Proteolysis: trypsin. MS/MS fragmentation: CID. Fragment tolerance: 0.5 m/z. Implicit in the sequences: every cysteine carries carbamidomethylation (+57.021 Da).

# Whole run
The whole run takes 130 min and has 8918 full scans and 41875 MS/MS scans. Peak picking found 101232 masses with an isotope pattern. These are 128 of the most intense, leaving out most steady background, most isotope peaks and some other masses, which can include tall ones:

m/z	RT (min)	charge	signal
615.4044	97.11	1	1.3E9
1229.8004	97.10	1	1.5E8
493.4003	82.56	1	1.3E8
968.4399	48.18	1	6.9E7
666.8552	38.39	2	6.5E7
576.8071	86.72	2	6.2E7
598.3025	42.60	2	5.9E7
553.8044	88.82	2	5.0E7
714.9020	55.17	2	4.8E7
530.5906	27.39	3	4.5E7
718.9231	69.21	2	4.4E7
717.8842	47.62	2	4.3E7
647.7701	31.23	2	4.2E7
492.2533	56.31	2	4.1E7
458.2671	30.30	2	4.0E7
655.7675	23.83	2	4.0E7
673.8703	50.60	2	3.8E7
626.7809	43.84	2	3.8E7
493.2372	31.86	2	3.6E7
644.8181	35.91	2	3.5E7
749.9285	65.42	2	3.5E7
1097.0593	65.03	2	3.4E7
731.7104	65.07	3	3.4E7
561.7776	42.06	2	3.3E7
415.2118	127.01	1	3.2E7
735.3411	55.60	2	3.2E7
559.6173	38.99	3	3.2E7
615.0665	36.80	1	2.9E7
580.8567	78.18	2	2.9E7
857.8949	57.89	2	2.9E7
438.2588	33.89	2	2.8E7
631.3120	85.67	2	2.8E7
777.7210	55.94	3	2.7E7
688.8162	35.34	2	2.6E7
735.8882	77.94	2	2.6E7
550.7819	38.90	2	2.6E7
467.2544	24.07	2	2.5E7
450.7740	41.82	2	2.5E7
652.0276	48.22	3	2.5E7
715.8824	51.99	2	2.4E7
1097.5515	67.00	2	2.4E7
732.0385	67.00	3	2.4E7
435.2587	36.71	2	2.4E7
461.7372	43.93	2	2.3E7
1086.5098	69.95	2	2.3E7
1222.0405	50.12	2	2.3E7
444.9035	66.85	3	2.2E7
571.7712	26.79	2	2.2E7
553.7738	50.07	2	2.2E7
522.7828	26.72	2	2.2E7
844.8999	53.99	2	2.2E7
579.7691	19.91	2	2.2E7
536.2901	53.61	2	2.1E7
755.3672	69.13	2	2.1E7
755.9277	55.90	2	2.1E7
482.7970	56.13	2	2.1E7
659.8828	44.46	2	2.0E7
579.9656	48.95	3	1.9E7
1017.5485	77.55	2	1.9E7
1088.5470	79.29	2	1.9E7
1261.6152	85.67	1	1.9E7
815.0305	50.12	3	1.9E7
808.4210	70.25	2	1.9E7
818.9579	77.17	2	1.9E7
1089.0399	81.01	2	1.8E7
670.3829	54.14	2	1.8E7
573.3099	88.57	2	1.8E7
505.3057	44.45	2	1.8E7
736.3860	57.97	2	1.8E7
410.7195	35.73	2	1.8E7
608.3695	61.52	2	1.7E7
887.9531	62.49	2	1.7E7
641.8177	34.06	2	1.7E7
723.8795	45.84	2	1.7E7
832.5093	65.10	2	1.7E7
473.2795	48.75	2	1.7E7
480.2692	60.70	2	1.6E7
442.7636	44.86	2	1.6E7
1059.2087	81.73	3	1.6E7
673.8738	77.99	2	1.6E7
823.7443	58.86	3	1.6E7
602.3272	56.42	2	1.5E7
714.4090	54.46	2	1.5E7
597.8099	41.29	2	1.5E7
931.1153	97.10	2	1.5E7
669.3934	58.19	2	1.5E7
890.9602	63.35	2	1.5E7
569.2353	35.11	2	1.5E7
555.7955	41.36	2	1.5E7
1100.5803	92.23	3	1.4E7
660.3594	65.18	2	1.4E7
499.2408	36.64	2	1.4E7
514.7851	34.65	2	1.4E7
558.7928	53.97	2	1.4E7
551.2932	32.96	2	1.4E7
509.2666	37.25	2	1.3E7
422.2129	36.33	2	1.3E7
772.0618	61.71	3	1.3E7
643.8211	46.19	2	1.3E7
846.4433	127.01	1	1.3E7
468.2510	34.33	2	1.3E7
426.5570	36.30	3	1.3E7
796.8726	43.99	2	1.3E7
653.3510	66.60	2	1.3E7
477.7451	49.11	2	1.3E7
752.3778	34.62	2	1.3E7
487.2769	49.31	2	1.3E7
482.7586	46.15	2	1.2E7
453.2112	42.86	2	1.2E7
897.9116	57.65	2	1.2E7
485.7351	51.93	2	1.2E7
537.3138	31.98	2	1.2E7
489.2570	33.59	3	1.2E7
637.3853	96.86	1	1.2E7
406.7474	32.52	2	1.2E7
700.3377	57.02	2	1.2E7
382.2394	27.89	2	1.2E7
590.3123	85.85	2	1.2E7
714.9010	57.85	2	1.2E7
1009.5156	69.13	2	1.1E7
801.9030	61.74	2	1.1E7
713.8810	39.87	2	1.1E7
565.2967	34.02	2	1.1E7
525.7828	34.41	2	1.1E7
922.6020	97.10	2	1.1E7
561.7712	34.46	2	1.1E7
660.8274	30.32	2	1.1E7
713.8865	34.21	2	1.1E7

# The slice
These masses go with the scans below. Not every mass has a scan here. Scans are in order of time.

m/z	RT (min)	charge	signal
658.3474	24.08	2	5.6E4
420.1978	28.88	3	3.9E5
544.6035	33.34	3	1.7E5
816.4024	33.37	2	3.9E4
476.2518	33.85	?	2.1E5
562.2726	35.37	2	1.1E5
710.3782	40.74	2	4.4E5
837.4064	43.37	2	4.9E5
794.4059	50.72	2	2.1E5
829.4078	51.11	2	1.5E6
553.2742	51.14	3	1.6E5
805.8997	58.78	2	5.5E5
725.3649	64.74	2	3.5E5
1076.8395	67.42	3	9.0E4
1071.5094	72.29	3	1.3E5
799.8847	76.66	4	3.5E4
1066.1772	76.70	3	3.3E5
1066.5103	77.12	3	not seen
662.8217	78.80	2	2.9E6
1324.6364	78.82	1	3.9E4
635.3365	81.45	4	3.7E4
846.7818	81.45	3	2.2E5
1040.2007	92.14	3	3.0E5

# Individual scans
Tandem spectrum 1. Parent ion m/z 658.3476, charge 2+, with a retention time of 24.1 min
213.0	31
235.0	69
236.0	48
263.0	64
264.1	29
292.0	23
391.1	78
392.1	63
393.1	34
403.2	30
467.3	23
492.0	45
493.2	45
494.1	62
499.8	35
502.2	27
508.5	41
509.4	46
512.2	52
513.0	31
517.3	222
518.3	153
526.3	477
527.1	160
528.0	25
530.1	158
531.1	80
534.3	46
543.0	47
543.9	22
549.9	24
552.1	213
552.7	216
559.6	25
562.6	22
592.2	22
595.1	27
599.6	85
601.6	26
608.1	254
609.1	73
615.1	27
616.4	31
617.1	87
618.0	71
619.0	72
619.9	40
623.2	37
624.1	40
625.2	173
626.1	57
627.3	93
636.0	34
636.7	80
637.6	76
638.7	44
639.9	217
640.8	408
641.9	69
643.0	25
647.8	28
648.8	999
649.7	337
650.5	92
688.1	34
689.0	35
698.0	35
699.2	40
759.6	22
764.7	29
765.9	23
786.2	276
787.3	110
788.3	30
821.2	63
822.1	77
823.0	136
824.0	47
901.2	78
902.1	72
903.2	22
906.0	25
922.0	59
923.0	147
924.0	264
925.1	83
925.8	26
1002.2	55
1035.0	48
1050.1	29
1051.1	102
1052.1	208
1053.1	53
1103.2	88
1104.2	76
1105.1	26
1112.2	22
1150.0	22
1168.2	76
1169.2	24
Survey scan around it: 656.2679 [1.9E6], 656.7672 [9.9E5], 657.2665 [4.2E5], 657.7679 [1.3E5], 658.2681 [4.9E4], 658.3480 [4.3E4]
Leading candidate: VLTTDPASQQAGK
Estimated probability: 99%
Assignments: precursor-H2O++ = 648.8; y8 = 786.2; y11++ = 552.1; b5 = 530.1; y8 isotope = 787.3; b6 = 627.3; y11 = 1103.2; y9 = 901.2; y11 isotope = 1104.2; b5-H2O = 512.2; b2 = 213.0

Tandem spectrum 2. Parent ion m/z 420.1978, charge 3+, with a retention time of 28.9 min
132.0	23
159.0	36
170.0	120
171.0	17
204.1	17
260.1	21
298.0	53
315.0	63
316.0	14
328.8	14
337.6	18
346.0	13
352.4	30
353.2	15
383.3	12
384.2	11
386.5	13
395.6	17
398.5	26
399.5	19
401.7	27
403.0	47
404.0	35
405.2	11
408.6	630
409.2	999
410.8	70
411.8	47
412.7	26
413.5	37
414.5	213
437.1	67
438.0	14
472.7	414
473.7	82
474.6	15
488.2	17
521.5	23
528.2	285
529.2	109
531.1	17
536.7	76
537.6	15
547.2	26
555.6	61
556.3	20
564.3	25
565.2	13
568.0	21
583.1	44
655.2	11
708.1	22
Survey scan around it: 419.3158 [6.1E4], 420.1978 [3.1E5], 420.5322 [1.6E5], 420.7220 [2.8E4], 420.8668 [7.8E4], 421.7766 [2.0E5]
Leading candidate: WQAPAHCFNK
Estimated probability: 90%
Assignments: y3 = 408.6; y8++ = 472.7; y9-NH3++ or y9-H2O++ = 528.2; precursor-H2O+++ = 414.5; y9++ = 536.7; b2 = 315.0

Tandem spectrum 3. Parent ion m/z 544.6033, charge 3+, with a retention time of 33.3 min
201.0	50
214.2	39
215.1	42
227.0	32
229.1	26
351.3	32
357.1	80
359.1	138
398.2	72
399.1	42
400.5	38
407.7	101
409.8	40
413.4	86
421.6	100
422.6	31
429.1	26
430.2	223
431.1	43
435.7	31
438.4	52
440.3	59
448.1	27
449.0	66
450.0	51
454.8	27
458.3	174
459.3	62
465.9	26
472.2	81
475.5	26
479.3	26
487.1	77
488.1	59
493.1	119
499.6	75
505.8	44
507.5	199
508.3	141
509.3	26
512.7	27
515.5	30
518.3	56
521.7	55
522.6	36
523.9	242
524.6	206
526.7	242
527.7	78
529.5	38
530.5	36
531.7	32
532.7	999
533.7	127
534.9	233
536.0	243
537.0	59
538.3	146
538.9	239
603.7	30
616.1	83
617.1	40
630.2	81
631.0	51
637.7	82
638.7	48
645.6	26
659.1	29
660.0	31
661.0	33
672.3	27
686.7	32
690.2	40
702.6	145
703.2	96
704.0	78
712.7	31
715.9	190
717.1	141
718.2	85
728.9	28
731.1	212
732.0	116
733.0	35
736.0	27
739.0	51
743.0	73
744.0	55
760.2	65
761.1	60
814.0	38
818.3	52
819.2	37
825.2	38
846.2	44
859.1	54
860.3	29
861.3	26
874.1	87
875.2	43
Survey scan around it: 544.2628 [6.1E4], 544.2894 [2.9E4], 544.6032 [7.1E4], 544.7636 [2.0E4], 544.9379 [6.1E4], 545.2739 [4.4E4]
Leading candidate: TM[Oxidation]DHAELTTEQVLK
Estimated probability: 95%
Assignments: precursor-H2O+++ = 538.9; b8++ = 458.3; y3 or y6++ = 359.1; b7++ = 407.7; y5 = 616.1; b11++ = 637.7; y5 isotope = 617.1

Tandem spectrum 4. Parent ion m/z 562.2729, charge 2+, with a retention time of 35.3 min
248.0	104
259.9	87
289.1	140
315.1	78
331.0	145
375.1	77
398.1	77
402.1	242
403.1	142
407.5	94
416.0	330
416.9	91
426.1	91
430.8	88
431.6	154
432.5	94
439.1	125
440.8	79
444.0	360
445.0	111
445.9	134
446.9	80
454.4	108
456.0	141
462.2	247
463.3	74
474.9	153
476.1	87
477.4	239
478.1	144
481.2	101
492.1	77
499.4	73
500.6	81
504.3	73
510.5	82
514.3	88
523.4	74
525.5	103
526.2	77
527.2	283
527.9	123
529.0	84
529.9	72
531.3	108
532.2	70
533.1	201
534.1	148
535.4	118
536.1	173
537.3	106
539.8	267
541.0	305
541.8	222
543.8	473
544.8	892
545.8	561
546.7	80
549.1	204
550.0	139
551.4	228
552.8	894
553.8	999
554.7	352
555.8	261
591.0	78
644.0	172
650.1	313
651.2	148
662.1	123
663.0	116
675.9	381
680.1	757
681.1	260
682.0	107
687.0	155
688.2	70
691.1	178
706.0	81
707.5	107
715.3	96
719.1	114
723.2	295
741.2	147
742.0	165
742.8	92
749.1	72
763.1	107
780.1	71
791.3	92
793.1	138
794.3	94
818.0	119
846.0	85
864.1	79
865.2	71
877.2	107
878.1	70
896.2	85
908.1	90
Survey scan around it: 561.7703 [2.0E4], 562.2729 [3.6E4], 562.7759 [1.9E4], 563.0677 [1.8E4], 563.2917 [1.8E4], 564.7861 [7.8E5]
Leading candidate: SGDAIFASAER
Estimated probability: 60%
Other contenders: other (40%)
Assignments: y6 = 680.1; b5 = 444.0; y6 isotope = 681.1; y4 = 462.2; y5 = 533.1; b4 = 331.0; y7 = 793.1; b7 = 662.1; b5 isotope = 445.0; b5-H2O = 426.1; b3 = 259.9; b6 = 591.0; y3 = 375.1; y4 isotope = 463.3; b8 = 749.1

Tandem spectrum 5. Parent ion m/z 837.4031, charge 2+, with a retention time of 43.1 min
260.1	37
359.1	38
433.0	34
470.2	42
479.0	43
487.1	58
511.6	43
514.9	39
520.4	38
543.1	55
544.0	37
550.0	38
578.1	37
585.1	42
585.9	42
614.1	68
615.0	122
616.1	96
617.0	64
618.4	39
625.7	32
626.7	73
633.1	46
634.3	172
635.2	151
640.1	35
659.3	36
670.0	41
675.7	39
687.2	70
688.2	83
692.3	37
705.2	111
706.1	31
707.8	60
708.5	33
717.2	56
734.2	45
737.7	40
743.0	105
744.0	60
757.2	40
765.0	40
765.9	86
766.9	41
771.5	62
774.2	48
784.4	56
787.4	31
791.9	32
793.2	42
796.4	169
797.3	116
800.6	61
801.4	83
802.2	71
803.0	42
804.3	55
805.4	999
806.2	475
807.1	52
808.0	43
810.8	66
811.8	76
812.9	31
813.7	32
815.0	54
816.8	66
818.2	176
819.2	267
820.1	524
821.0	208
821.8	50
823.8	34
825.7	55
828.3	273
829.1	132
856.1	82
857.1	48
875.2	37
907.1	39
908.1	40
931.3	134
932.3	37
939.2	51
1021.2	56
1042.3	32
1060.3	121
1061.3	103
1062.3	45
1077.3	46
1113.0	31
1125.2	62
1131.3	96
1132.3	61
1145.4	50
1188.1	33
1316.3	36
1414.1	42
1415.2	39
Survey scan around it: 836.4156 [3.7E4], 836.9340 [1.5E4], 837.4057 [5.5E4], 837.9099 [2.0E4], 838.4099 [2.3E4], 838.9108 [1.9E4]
Leading candidate: [Acetyl]-TM[Oxidation]DHAELTTEQVLK
Estimated probability: 99%
Assignments: precursor-H2O++ = 828.3; y7 = 818.2; y8 = 931.3; y9 = 1060.3; b6 = 743.0; y9 isotope = 1061.3; y5 = 616.1; y10 = 1131.3; y13++ = 765.9; b7 = 856.1; b5 = 614.1; y10 isotope = 1132.3; b6 isotope = 744.0; y4 = 487.1; y6 = 717.2; b4 = 543.1; b8-H2O = 939.2; b7 isotope = 857.1; a4 = 514.9; y3 = 359.1; y8 isotope = 932.3; y2 = 260.1; y9-H2O = 1042.3

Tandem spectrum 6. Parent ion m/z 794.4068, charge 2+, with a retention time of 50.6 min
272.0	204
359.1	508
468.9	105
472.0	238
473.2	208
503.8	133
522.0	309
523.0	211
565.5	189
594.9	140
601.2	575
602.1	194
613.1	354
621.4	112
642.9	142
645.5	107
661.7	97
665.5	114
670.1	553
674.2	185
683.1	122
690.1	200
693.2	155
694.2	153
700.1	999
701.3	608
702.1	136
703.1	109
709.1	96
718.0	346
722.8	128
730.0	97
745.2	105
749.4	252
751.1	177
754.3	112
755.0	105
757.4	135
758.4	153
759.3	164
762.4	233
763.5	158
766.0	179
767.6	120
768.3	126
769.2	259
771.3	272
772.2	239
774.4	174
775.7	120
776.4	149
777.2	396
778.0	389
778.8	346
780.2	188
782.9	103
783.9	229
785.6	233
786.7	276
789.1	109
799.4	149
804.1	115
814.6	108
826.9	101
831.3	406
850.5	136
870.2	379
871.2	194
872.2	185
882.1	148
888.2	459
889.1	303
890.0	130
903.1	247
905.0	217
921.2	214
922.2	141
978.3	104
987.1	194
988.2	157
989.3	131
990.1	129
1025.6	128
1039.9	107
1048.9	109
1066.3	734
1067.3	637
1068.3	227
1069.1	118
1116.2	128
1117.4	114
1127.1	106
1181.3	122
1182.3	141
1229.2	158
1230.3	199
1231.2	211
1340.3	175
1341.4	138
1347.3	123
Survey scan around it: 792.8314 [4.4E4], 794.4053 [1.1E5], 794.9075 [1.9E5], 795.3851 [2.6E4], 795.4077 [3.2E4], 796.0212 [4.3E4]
Leading candidate: TM[Oxidation]SADPVAVVELPSR
Estimated probability: 99%
Assignments: y6 = 700.1; y10 = 1066.3; y5 = 601.2; y13++ = 670.1; y3 = 359.1; b9 = 888.2; y8 = 870.2; b7 = 718.0; b5 = 522.0; b9 isotope = 889.1; y4 = 472.0; y5 isotope = 602.1; y8 isotope = 871.2; b12 = 1229.2; y7 = 799.4; b5-H2O = 503.8; b11 = 1116.2; y11 = 1181.3; y6-NH3 = 683.1; b11 isotope = 1117.4; b8 = 789.1

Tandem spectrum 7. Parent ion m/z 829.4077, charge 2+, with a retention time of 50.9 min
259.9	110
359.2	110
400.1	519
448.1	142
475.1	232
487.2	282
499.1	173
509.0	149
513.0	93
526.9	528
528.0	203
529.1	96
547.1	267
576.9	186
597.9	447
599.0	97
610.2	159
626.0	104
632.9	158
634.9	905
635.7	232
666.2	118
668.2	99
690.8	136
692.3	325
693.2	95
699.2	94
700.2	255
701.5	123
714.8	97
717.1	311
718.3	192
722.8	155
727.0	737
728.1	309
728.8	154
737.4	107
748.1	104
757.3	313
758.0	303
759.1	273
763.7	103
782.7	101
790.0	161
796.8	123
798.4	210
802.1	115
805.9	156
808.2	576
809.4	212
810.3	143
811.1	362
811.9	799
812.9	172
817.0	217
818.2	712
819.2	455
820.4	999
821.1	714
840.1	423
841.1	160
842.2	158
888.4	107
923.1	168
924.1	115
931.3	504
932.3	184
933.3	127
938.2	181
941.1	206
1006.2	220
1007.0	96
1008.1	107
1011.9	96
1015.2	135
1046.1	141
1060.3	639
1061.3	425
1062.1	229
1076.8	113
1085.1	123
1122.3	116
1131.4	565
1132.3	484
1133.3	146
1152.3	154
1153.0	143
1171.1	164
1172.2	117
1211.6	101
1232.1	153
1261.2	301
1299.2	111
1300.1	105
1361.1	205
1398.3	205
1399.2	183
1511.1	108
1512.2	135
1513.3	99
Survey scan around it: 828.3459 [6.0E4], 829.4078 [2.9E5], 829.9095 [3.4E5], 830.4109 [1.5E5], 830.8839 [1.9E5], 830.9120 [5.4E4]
Relative to scan 5, the neutral mass is about 15.99 Da lighter. The peaks in common include scan 5's y2, y4, y6, y7, y8, y9 and y10. Shifted by that mass, divided by the ion's charge: scan 5's b4 to 526.9, b5 to 597.9, b6 to 727.0, b7 to 840.1, y13++ to 758.0.
Leading candidate: [Acetyl]-TMDHAELTTEQVLK
Estimated probability: 99%
Assignments: precursor-H2O++ = 820.4; y11++ = 634.9; b6 = 727.0; y7 = 818.2; y9 = 1060.3; y10 = 1131.4; b4 = 526.9; y8 = 931.3; y10 isotope = 1132.3; y7 isotope = 819.2; b5 = 597.9; y9 isotope = 1061.3; b7 = 840.1; y12++ = 692.3; y6 = 717.1; b6 isotope = 728.1; y13++ = 758.0; y4 = 487.2; y6-NH3 = 700.2; b8 = 941.1; b4 isotope = 528.0; y8 isotope = 932.3; b8-H2O = 923.1; b7 isotope = 841.1; b4-H2O = 509.0; b8-H2O isotope = 924.1; y2 = 259.9; b5 isotope = 599.0; y6-H2O = 699.2

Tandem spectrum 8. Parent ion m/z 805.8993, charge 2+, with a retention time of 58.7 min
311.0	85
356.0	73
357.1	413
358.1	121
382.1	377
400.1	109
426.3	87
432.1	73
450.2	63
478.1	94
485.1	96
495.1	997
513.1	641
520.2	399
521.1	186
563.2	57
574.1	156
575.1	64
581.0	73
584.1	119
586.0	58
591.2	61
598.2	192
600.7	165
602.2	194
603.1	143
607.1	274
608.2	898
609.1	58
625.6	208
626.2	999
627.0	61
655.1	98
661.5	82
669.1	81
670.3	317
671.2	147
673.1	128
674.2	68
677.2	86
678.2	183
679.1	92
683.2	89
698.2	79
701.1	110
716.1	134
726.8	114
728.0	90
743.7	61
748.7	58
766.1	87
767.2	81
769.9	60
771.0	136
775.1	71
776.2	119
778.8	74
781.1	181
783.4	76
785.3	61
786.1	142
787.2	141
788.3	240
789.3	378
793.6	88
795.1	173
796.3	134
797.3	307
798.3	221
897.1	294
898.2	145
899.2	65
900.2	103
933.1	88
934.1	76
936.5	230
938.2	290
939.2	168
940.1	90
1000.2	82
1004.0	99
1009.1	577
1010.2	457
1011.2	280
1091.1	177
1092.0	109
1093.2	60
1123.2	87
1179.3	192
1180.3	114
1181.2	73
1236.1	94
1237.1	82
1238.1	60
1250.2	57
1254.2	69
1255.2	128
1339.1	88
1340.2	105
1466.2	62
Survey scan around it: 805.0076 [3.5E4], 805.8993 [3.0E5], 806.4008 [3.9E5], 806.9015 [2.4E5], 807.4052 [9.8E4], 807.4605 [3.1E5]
Leading candidate: TGICGIAMEASYPIK
Estimated probability: 99%
Assignments: y9 = 1009.1; y9 isotope = 1010.2; y3 = 357.1; y4 = 520.2; y12++ = 670.3; y8 = 938.2; y5 = 607.1; b6 = 602.2; y11 = 1179.3; y4 isotope = 521.1; y6 = 678.2; b11 = 1091.1; y8 isotope = 939.2; a6 = 574.1; b8-H2O = 786.1; b7 = 673.1; y3 isotope = 358.1; b6-H2O = 584.1; y11 isotope = 1180.3; y13++ = 726.8; b11 isotope = 1092.0; b7-H2O = 655.1; y6 isotope = 679.1; b9 = 933.1; b4 = 432.1; b12 = 1254.2; b7 isotope = 674.2

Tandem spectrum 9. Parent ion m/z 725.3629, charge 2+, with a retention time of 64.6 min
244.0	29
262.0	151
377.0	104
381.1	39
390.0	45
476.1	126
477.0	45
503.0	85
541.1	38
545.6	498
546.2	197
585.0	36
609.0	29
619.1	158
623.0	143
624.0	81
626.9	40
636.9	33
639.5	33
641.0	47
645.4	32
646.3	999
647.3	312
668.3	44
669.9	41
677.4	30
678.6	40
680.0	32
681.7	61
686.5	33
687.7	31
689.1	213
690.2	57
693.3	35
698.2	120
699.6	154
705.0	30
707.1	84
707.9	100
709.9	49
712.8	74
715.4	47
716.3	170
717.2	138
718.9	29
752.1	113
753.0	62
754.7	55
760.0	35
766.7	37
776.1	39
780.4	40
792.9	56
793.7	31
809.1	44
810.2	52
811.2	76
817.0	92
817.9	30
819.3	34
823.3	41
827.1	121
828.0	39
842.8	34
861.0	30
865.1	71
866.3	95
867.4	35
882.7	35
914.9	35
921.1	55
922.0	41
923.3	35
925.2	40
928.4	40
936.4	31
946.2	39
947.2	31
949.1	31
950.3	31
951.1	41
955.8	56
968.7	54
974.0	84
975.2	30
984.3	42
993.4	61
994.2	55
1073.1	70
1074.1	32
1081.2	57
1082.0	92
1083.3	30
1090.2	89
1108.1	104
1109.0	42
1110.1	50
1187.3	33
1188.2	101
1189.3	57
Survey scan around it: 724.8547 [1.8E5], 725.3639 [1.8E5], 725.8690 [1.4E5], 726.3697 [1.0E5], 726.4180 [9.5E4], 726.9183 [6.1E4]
Leading candidate: ASPLSELEFVDSR
Estimated probability: 99%
Assignments: y11++ = 646.3; precursor-H2O++ = 716.3; y2 = 262.0; y5 = 623.0; y4 = 476.1; b8 = 827.1; b7 = 698.2; y6 = 752.1; y3 = 377.0; b11 = 1188.2; y6 isotope = 753.0; b11 isotope = 1189.3; y4 isotope = 477.0; b8-H2O = 809.1; b8 isotope = 828.0; b6 = 585.0; y2-H2O = 244.0

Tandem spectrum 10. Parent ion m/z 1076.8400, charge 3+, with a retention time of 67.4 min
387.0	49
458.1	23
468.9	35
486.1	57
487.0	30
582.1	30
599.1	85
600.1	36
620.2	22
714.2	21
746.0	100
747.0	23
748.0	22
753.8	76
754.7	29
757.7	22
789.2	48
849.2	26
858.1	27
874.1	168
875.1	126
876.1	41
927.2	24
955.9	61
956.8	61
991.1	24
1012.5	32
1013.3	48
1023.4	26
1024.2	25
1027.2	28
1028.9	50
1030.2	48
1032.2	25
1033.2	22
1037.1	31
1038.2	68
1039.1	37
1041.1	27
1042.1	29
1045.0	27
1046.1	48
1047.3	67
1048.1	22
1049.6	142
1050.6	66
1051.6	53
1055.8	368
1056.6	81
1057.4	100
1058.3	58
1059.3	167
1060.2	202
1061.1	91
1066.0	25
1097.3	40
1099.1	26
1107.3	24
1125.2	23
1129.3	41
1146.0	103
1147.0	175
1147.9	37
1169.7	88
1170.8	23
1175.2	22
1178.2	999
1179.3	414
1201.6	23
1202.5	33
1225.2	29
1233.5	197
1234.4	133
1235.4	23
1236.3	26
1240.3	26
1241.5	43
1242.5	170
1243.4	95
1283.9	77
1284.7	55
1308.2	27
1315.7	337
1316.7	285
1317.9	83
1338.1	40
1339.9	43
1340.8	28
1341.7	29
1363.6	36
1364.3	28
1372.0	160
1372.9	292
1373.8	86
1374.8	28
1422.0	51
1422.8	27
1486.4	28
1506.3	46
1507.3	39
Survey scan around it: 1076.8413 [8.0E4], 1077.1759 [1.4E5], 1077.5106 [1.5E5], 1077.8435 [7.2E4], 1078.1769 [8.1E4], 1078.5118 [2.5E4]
Leading candidate: CPEVLFQPSFIGM[Oxidation]EAPGIHETTYNSIM[Oxidation]K
Estimated probability: 99%
Assignments: y21++ = 1178.2; y23++ = 1315.7; y22-NH3++ or y22-H2O++ = 1233.5; y22++ = 1242.5; b7 = 874.1; y24++ = 1372.0; b6 = 746.0; b21-H2O++ or y21-NH3++ = 1169.7; b5 = 599.1; y17++ = 955.9; b4 = 486.1; b3 = 387.0; y14++ = 789.2; y20++ = 1129.3; b5 isotope = 600.1; y16++ = 927.2; b6 isotope = 747.0

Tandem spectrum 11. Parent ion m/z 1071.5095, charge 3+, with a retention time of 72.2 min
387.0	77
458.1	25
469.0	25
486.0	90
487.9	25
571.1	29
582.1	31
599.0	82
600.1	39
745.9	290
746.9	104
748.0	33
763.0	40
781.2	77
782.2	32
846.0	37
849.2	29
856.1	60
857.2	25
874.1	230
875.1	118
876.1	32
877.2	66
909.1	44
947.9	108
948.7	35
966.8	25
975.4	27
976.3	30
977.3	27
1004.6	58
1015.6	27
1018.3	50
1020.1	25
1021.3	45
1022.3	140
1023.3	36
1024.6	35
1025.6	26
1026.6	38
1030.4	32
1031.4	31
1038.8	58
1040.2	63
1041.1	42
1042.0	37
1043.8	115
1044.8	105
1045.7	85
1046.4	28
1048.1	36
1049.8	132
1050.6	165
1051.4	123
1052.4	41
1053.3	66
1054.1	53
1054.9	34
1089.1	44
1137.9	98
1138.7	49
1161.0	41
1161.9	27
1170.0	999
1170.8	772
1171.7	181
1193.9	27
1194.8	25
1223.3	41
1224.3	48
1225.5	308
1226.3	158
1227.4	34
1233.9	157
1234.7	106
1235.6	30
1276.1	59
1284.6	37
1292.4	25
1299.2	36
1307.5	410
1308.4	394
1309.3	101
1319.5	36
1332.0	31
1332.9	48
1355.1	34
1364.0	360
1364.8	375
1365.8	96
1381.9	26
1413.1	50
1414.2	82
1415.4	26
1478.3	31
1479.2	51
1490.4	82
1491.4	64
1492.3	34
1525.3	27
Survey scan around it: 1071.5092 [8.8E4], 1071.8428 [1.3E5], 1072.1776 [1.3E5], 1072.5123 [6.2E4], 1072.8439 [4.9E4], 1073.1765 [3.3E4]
Compared with scan 10, the neutral mass is about 15.99 Da lighter. Recurring here: that scan's b4 and b5. Shifted by that mass, divided by the ion's charge: that scan's y17++ to 947.9, y21++ to 1170.0, y23++ to 1307.5, y24++ to 1364.0.
Leading candidate: CPEVLFQPSFIGM[Oxidation]EAPGIHETTYNSIMK
Estimated probability: 90%
Assignments: y21++ = 1170.0; y23++ = 1307.5; y24++ = 1364.0; y22-H2O++ or y22-NH3++ = 1225.5; y13++ = 745.9; y22++ = 1233.9; y17++ = 947.9; b4 = 486.0; b5 = 599.0; y18++ = 1004.6; b5 isotope = 600.1; y15++ = 846.0; y26++ = 1478.3

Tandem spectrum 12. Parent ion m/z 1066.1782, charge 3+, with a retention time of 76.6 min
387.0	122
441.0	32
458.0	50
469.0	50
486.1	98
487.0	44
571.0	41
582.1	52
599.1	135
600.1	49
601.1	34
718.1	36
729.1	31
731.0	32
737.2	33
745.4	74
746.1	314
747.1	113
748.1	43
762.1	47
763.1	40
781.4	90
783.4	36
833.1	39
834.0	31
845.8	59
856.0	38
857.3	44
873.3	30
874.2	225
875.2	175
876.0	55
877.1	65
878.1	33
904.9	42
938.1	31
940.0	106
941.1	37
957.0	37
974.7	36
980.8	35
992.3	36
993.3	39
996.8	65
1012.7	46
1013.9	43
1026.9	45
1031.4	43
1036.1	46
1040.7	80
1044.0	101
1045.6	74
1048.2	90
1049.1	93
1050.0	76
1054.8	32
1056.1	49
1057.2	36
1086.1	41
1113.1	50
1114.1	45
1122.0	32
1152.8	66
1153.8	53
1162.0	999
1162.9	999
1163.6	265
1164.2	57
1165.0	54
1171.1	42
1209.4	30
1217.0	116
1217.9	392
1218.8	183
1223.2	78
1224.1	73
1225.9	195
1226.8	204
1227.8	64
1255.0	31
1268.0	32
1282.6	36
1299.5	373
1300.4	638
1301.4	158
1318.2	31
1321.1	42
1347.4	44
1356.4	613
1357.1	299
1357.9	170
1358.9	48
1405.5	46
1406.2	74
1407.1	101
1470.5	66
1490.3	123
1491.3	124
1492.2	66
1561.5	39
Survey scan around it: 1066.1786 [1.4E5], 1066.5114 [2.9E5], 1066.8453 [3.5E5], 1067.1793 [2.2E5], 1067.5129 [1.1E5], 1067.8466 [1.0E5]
Against scan 11, this peptide measures about 15.99 Da lighter. Shared peaks include scan 11's b5 and y15++. Shifted by that mass, divided by the ion's charge: that scan's y17++ to 940.0, y21++ to 1162.0, y22++ to 1225.9, y23++ to 1299.5, y24++ to 1356.4.
Leading candidate: CPEVLFQPSFIGMEAPGIHETTYNSIMK
Estimated probability: 99%
Assignments: y21++ = 1162.0; b11-H2O = 1300.4; y24++ = 1356.4; y23++ = 1299.5; b6 = 746.1; b7 = 874.2; y22++ = 1225.9; b5 = 599.1; b3 = 387.0; y22-H2O++ = 1217.0; b6 isotope = 747.1; y17++ = 940.0; b4 or b8++ = 486.1; y14++ = 781.4; y15++ = 845.8; b5 isotope = 600.1; y25++ = 1405.5; b21++ = 1171.1; y14 = 1561.5; y6-H2O = 737.2

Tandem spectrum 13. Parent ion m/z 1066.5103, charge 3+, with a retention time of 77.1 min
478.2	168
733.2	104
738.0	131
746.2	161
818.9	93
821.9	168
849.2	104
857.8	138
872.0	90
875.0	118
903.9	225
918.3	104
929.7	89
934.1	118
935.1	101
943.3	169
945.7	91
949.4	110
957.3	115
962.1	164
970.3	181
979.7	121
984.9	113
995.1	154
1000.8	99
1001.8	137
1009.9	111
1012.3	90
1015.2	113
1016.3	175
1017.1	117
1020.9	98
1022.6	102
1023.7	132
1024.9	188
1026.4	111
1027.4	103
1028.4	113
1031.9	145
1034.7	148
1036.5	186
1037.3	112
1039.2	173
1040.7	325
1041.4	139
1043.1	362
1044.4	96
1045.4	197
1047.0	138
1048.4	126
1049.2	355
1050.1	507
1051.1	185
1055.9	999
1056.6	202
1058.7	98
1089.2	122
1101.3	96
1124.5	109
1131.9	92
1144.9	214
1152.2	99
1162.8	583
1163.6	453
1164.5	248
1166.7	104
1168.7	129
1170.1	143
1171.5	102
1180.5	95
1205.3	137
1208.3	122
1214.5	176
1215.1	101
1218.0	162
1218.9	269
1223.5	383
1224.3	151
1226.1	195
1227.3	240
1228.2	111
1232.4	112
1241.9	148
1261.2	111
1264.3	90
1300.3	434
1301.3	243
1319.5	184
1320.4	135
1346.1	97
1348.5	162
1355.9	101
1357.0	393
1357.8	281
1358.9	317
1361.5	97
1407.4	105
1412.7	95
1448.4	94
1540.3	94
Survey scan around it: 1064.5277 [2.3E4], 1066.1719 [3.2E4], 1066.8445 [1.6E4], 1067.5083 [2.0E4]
Leading candidate: no reliable match

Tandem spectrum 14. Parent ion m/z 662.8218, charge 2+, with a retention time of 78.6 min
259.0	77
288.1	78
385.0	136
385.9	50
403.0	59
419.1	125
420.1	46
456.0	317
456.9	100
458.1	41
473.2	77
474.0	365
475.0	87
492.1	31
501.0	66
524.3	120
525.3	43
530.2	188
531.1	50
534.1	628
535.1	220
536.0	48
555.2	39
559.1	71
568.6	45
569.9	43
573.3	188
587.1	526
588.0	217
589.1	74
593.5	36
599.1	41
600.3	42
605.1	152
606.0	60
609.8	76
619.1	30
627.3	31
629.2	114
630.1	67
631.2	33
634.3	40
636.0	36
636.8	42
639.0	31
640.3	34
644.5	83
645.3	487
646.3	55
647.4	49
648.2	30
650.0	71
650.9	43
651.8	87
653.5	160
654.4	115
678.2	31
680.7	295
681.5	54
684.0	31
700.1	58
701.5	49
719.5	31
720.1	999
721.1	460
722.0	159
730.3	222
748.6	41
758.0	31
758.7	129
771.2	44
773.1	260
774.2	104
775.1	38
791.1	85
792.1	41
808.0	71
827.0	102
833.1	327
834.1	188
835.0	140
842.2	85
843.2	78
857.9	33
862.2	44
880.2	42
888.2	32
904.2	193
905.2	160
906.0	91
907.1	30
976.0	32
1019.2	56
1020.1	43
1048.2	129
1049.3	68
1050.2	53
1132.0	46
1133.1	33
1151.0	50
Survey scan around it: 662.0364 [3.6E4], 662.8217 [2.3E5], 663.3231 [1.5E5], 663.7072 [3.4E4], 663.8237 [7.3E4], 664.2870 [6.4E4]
Leading candidate: EFGSALWDMIR
Estimated probability: 99%
Assignments: y5 = 720.1; y4 = 534.1; b6-H2O = 587.1; y5 isotope = 721.1; b5-H2O = 474.0; y6 = 833.1; b7-H2O = 773.1; y4 isotope = 535.1; b6-H2O isotope = 588.0; y7 = 904.2; y6 isotope = 834.1; precursor-H2O++ = 653.5; b6 = 605.1; y9 = 1048.2; y3 = 419.1; b7-H2O isotope = 774.2; b5-H2O isotope = 475.0; b7 = 791.1; y2 = 288.1; y9 isotope = 1049.3; b6 isotope = 606.0; b4-H2O = 403.0; b9-H2O = 1019.2; y3 isotope = 420.1; b9-H2O isotope = 1020.1; b7 isotope = 792.1; b8-H2O = 888.2; b5 = 492.1

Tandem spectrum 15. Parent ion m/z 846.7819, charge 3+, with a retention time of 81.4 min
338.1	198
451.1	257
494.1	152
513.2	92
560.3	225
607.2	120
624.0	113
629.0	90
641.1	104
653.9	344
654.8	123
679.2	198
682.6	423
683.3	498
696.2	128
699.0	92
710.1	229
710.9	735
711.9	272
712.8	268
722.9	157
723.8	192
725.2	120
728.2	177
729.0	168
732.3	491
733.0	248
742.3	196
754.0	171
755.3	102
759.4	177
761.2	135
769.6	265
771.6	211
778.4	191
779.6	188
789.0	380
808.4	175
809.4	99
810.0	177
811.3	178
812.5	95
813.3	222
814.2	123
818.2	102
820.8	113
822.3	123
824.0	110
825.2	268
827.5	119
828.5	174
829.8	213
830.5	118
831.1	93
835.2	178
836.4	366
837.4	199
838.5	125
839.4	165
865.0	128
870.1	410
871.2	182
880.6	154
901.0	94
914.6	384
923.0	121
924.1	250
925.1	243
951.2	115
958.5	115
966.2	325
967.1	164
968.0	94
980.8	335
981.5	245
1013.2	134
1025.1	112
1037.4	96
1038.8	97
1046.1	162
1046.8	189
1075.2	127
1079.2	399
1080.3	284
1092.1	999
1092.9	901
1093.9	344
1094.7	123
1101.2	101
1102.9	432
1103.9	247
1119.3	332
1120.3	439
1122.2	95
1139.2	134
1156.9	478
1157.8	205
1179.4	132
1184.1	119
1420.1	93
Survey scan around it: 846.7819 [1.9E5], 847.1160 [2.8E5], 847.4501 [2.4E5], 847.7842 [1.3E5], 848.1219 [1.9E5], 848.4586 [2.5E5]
Leading candidate: LLEPQDCVTHILPVIVSFSQDK
Estimated probability: 99%
Assignments: y19++ = 1092.1; b12++ = 710.9; y20++ = 1156.9; b16++ = 914.6; b11++ = 653.9; y13++ = 742.3; b14++ = 808.4; b20++ = 1139.2; b15++ = 865.0; b19++ = 1075.2

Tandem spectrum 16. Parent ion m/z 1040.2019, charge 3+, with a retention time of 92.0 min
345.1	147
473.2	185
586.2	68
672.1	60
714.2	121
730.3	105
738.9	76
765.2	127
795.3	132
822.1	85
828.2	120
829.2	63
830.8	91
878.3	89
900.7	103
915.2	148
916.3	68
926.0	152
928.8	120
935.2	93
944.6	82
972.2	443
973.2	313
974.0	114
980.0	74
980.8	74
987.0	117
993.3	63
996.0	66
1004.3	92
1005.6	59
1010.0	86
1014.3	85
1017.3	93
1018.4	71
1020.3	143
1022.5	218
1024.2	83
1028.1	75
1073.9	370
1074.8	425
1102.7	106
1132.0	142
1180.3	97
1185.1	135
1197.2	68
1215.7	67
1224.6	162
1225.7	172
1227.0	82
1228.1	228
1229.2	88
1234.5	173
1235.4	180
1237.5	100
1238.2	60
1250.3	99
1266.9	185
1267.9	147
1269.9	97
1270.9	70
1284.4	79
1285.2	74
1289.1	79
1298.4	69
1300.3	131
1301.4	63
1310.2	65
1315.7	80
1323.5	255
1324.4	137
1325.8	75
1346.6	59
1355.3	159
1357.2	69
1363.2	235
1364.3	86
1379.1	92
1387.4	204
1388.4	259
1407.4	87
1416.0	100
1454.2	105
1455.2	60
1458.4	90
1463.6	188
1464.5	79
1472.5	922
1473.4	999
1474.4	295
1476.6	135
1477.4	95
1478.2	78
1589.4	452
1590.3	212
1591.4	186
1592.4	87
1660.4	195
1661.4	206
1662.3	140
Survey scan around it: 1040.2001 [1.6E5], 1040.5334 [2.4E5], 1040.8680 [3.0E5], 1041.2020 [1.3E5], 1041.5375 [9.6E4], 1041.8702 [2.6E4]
Leading candidate: LCQLLDEYSQILIASADNVGSNQLQGIR
Estimated probability: 99%
Assignments: b27++ = 1472.5; b13 = 1589.4; y9 = 972.2; b19++ = 1073.9; y9 isotope = 973.2; b24++ = 1323.5; b13 isotope = 1590.3; b25++ = 1387.4; b27-H2O++ = 1463.6; y4 = 473.2; b23++ = 1266.9; y8 = 915.2; y3 = 345.1; b12 = 1476.6; y12 = 1300.3; y15++ = 765.2; y6 = 714.2; y7 = 828.2; b20++ = 1102.7; b26++ = 1416.0; b10 = 1250.3; y18++ = 935.2; b14++ = 830.8; y14 or b12-H2O = 1458.4; y17++ = 878.3; b18++ = 1024.2; y5 = 586.2; y8 isotope = 916.3; y12 isotope = 1301.4; y7 isotope = 829.2

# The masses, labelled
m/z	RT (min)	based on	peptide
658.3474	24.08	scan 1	VLTTDPASQQAGK
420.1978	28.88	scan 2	WQAPAHCFNK
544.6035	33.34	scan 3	TM[Oxidation]DHAELTTEQVLK
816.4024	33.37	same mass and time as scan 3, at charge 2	TM[Oxidation]DHAELTTEQVLK
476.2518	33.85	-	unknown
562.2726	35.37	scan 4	SGDAIFASAER (uncertain)
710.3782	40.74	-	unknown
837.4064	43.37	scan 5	[Acetyl]-TM[Oxidation]DHAELTTEQVLK
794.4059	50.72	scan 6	TM[Oxidation]SADPVAVVELPSR
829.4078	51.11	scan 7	[Acetyl]-TMDHAELTTEQVLK
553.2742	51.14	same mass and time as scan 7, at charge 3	[Acetyl]-TMDHAELTTEQVLK
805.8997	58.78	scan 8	TGICGIAMEASYPIK
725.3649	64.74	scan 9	ASPLSELEFVDSR
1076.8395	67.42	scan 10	CPEVLFQPSFIGM[Oxidation]EAPGIHETTYNSIM[Oxidation]K
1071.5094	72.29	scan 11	CPEVLFQPSFIGM[Oxidation]EAPGIHETTYNSIMK
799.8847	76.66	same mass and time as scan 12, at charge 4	CPEVLFQPSFIGMEAPGIHETTYNSIMK
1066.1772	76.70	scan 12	CPEVLFQPSFIGMEAPGIHETTYNSIMK
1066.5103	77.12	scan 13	unknown
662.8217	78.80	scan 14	EFGSALWDMIR
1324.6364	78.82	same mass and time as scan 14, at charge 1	EFGSALWDMIR
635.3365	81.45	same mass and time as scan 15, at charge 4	LLEPQDCVTHILPVIVSFSQDK
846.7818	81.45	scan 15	LLEPQDCVTHILPVIVSFSQDK
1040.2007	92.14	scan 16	LCQLLDEYSQILIASADNVGSNQLQGIR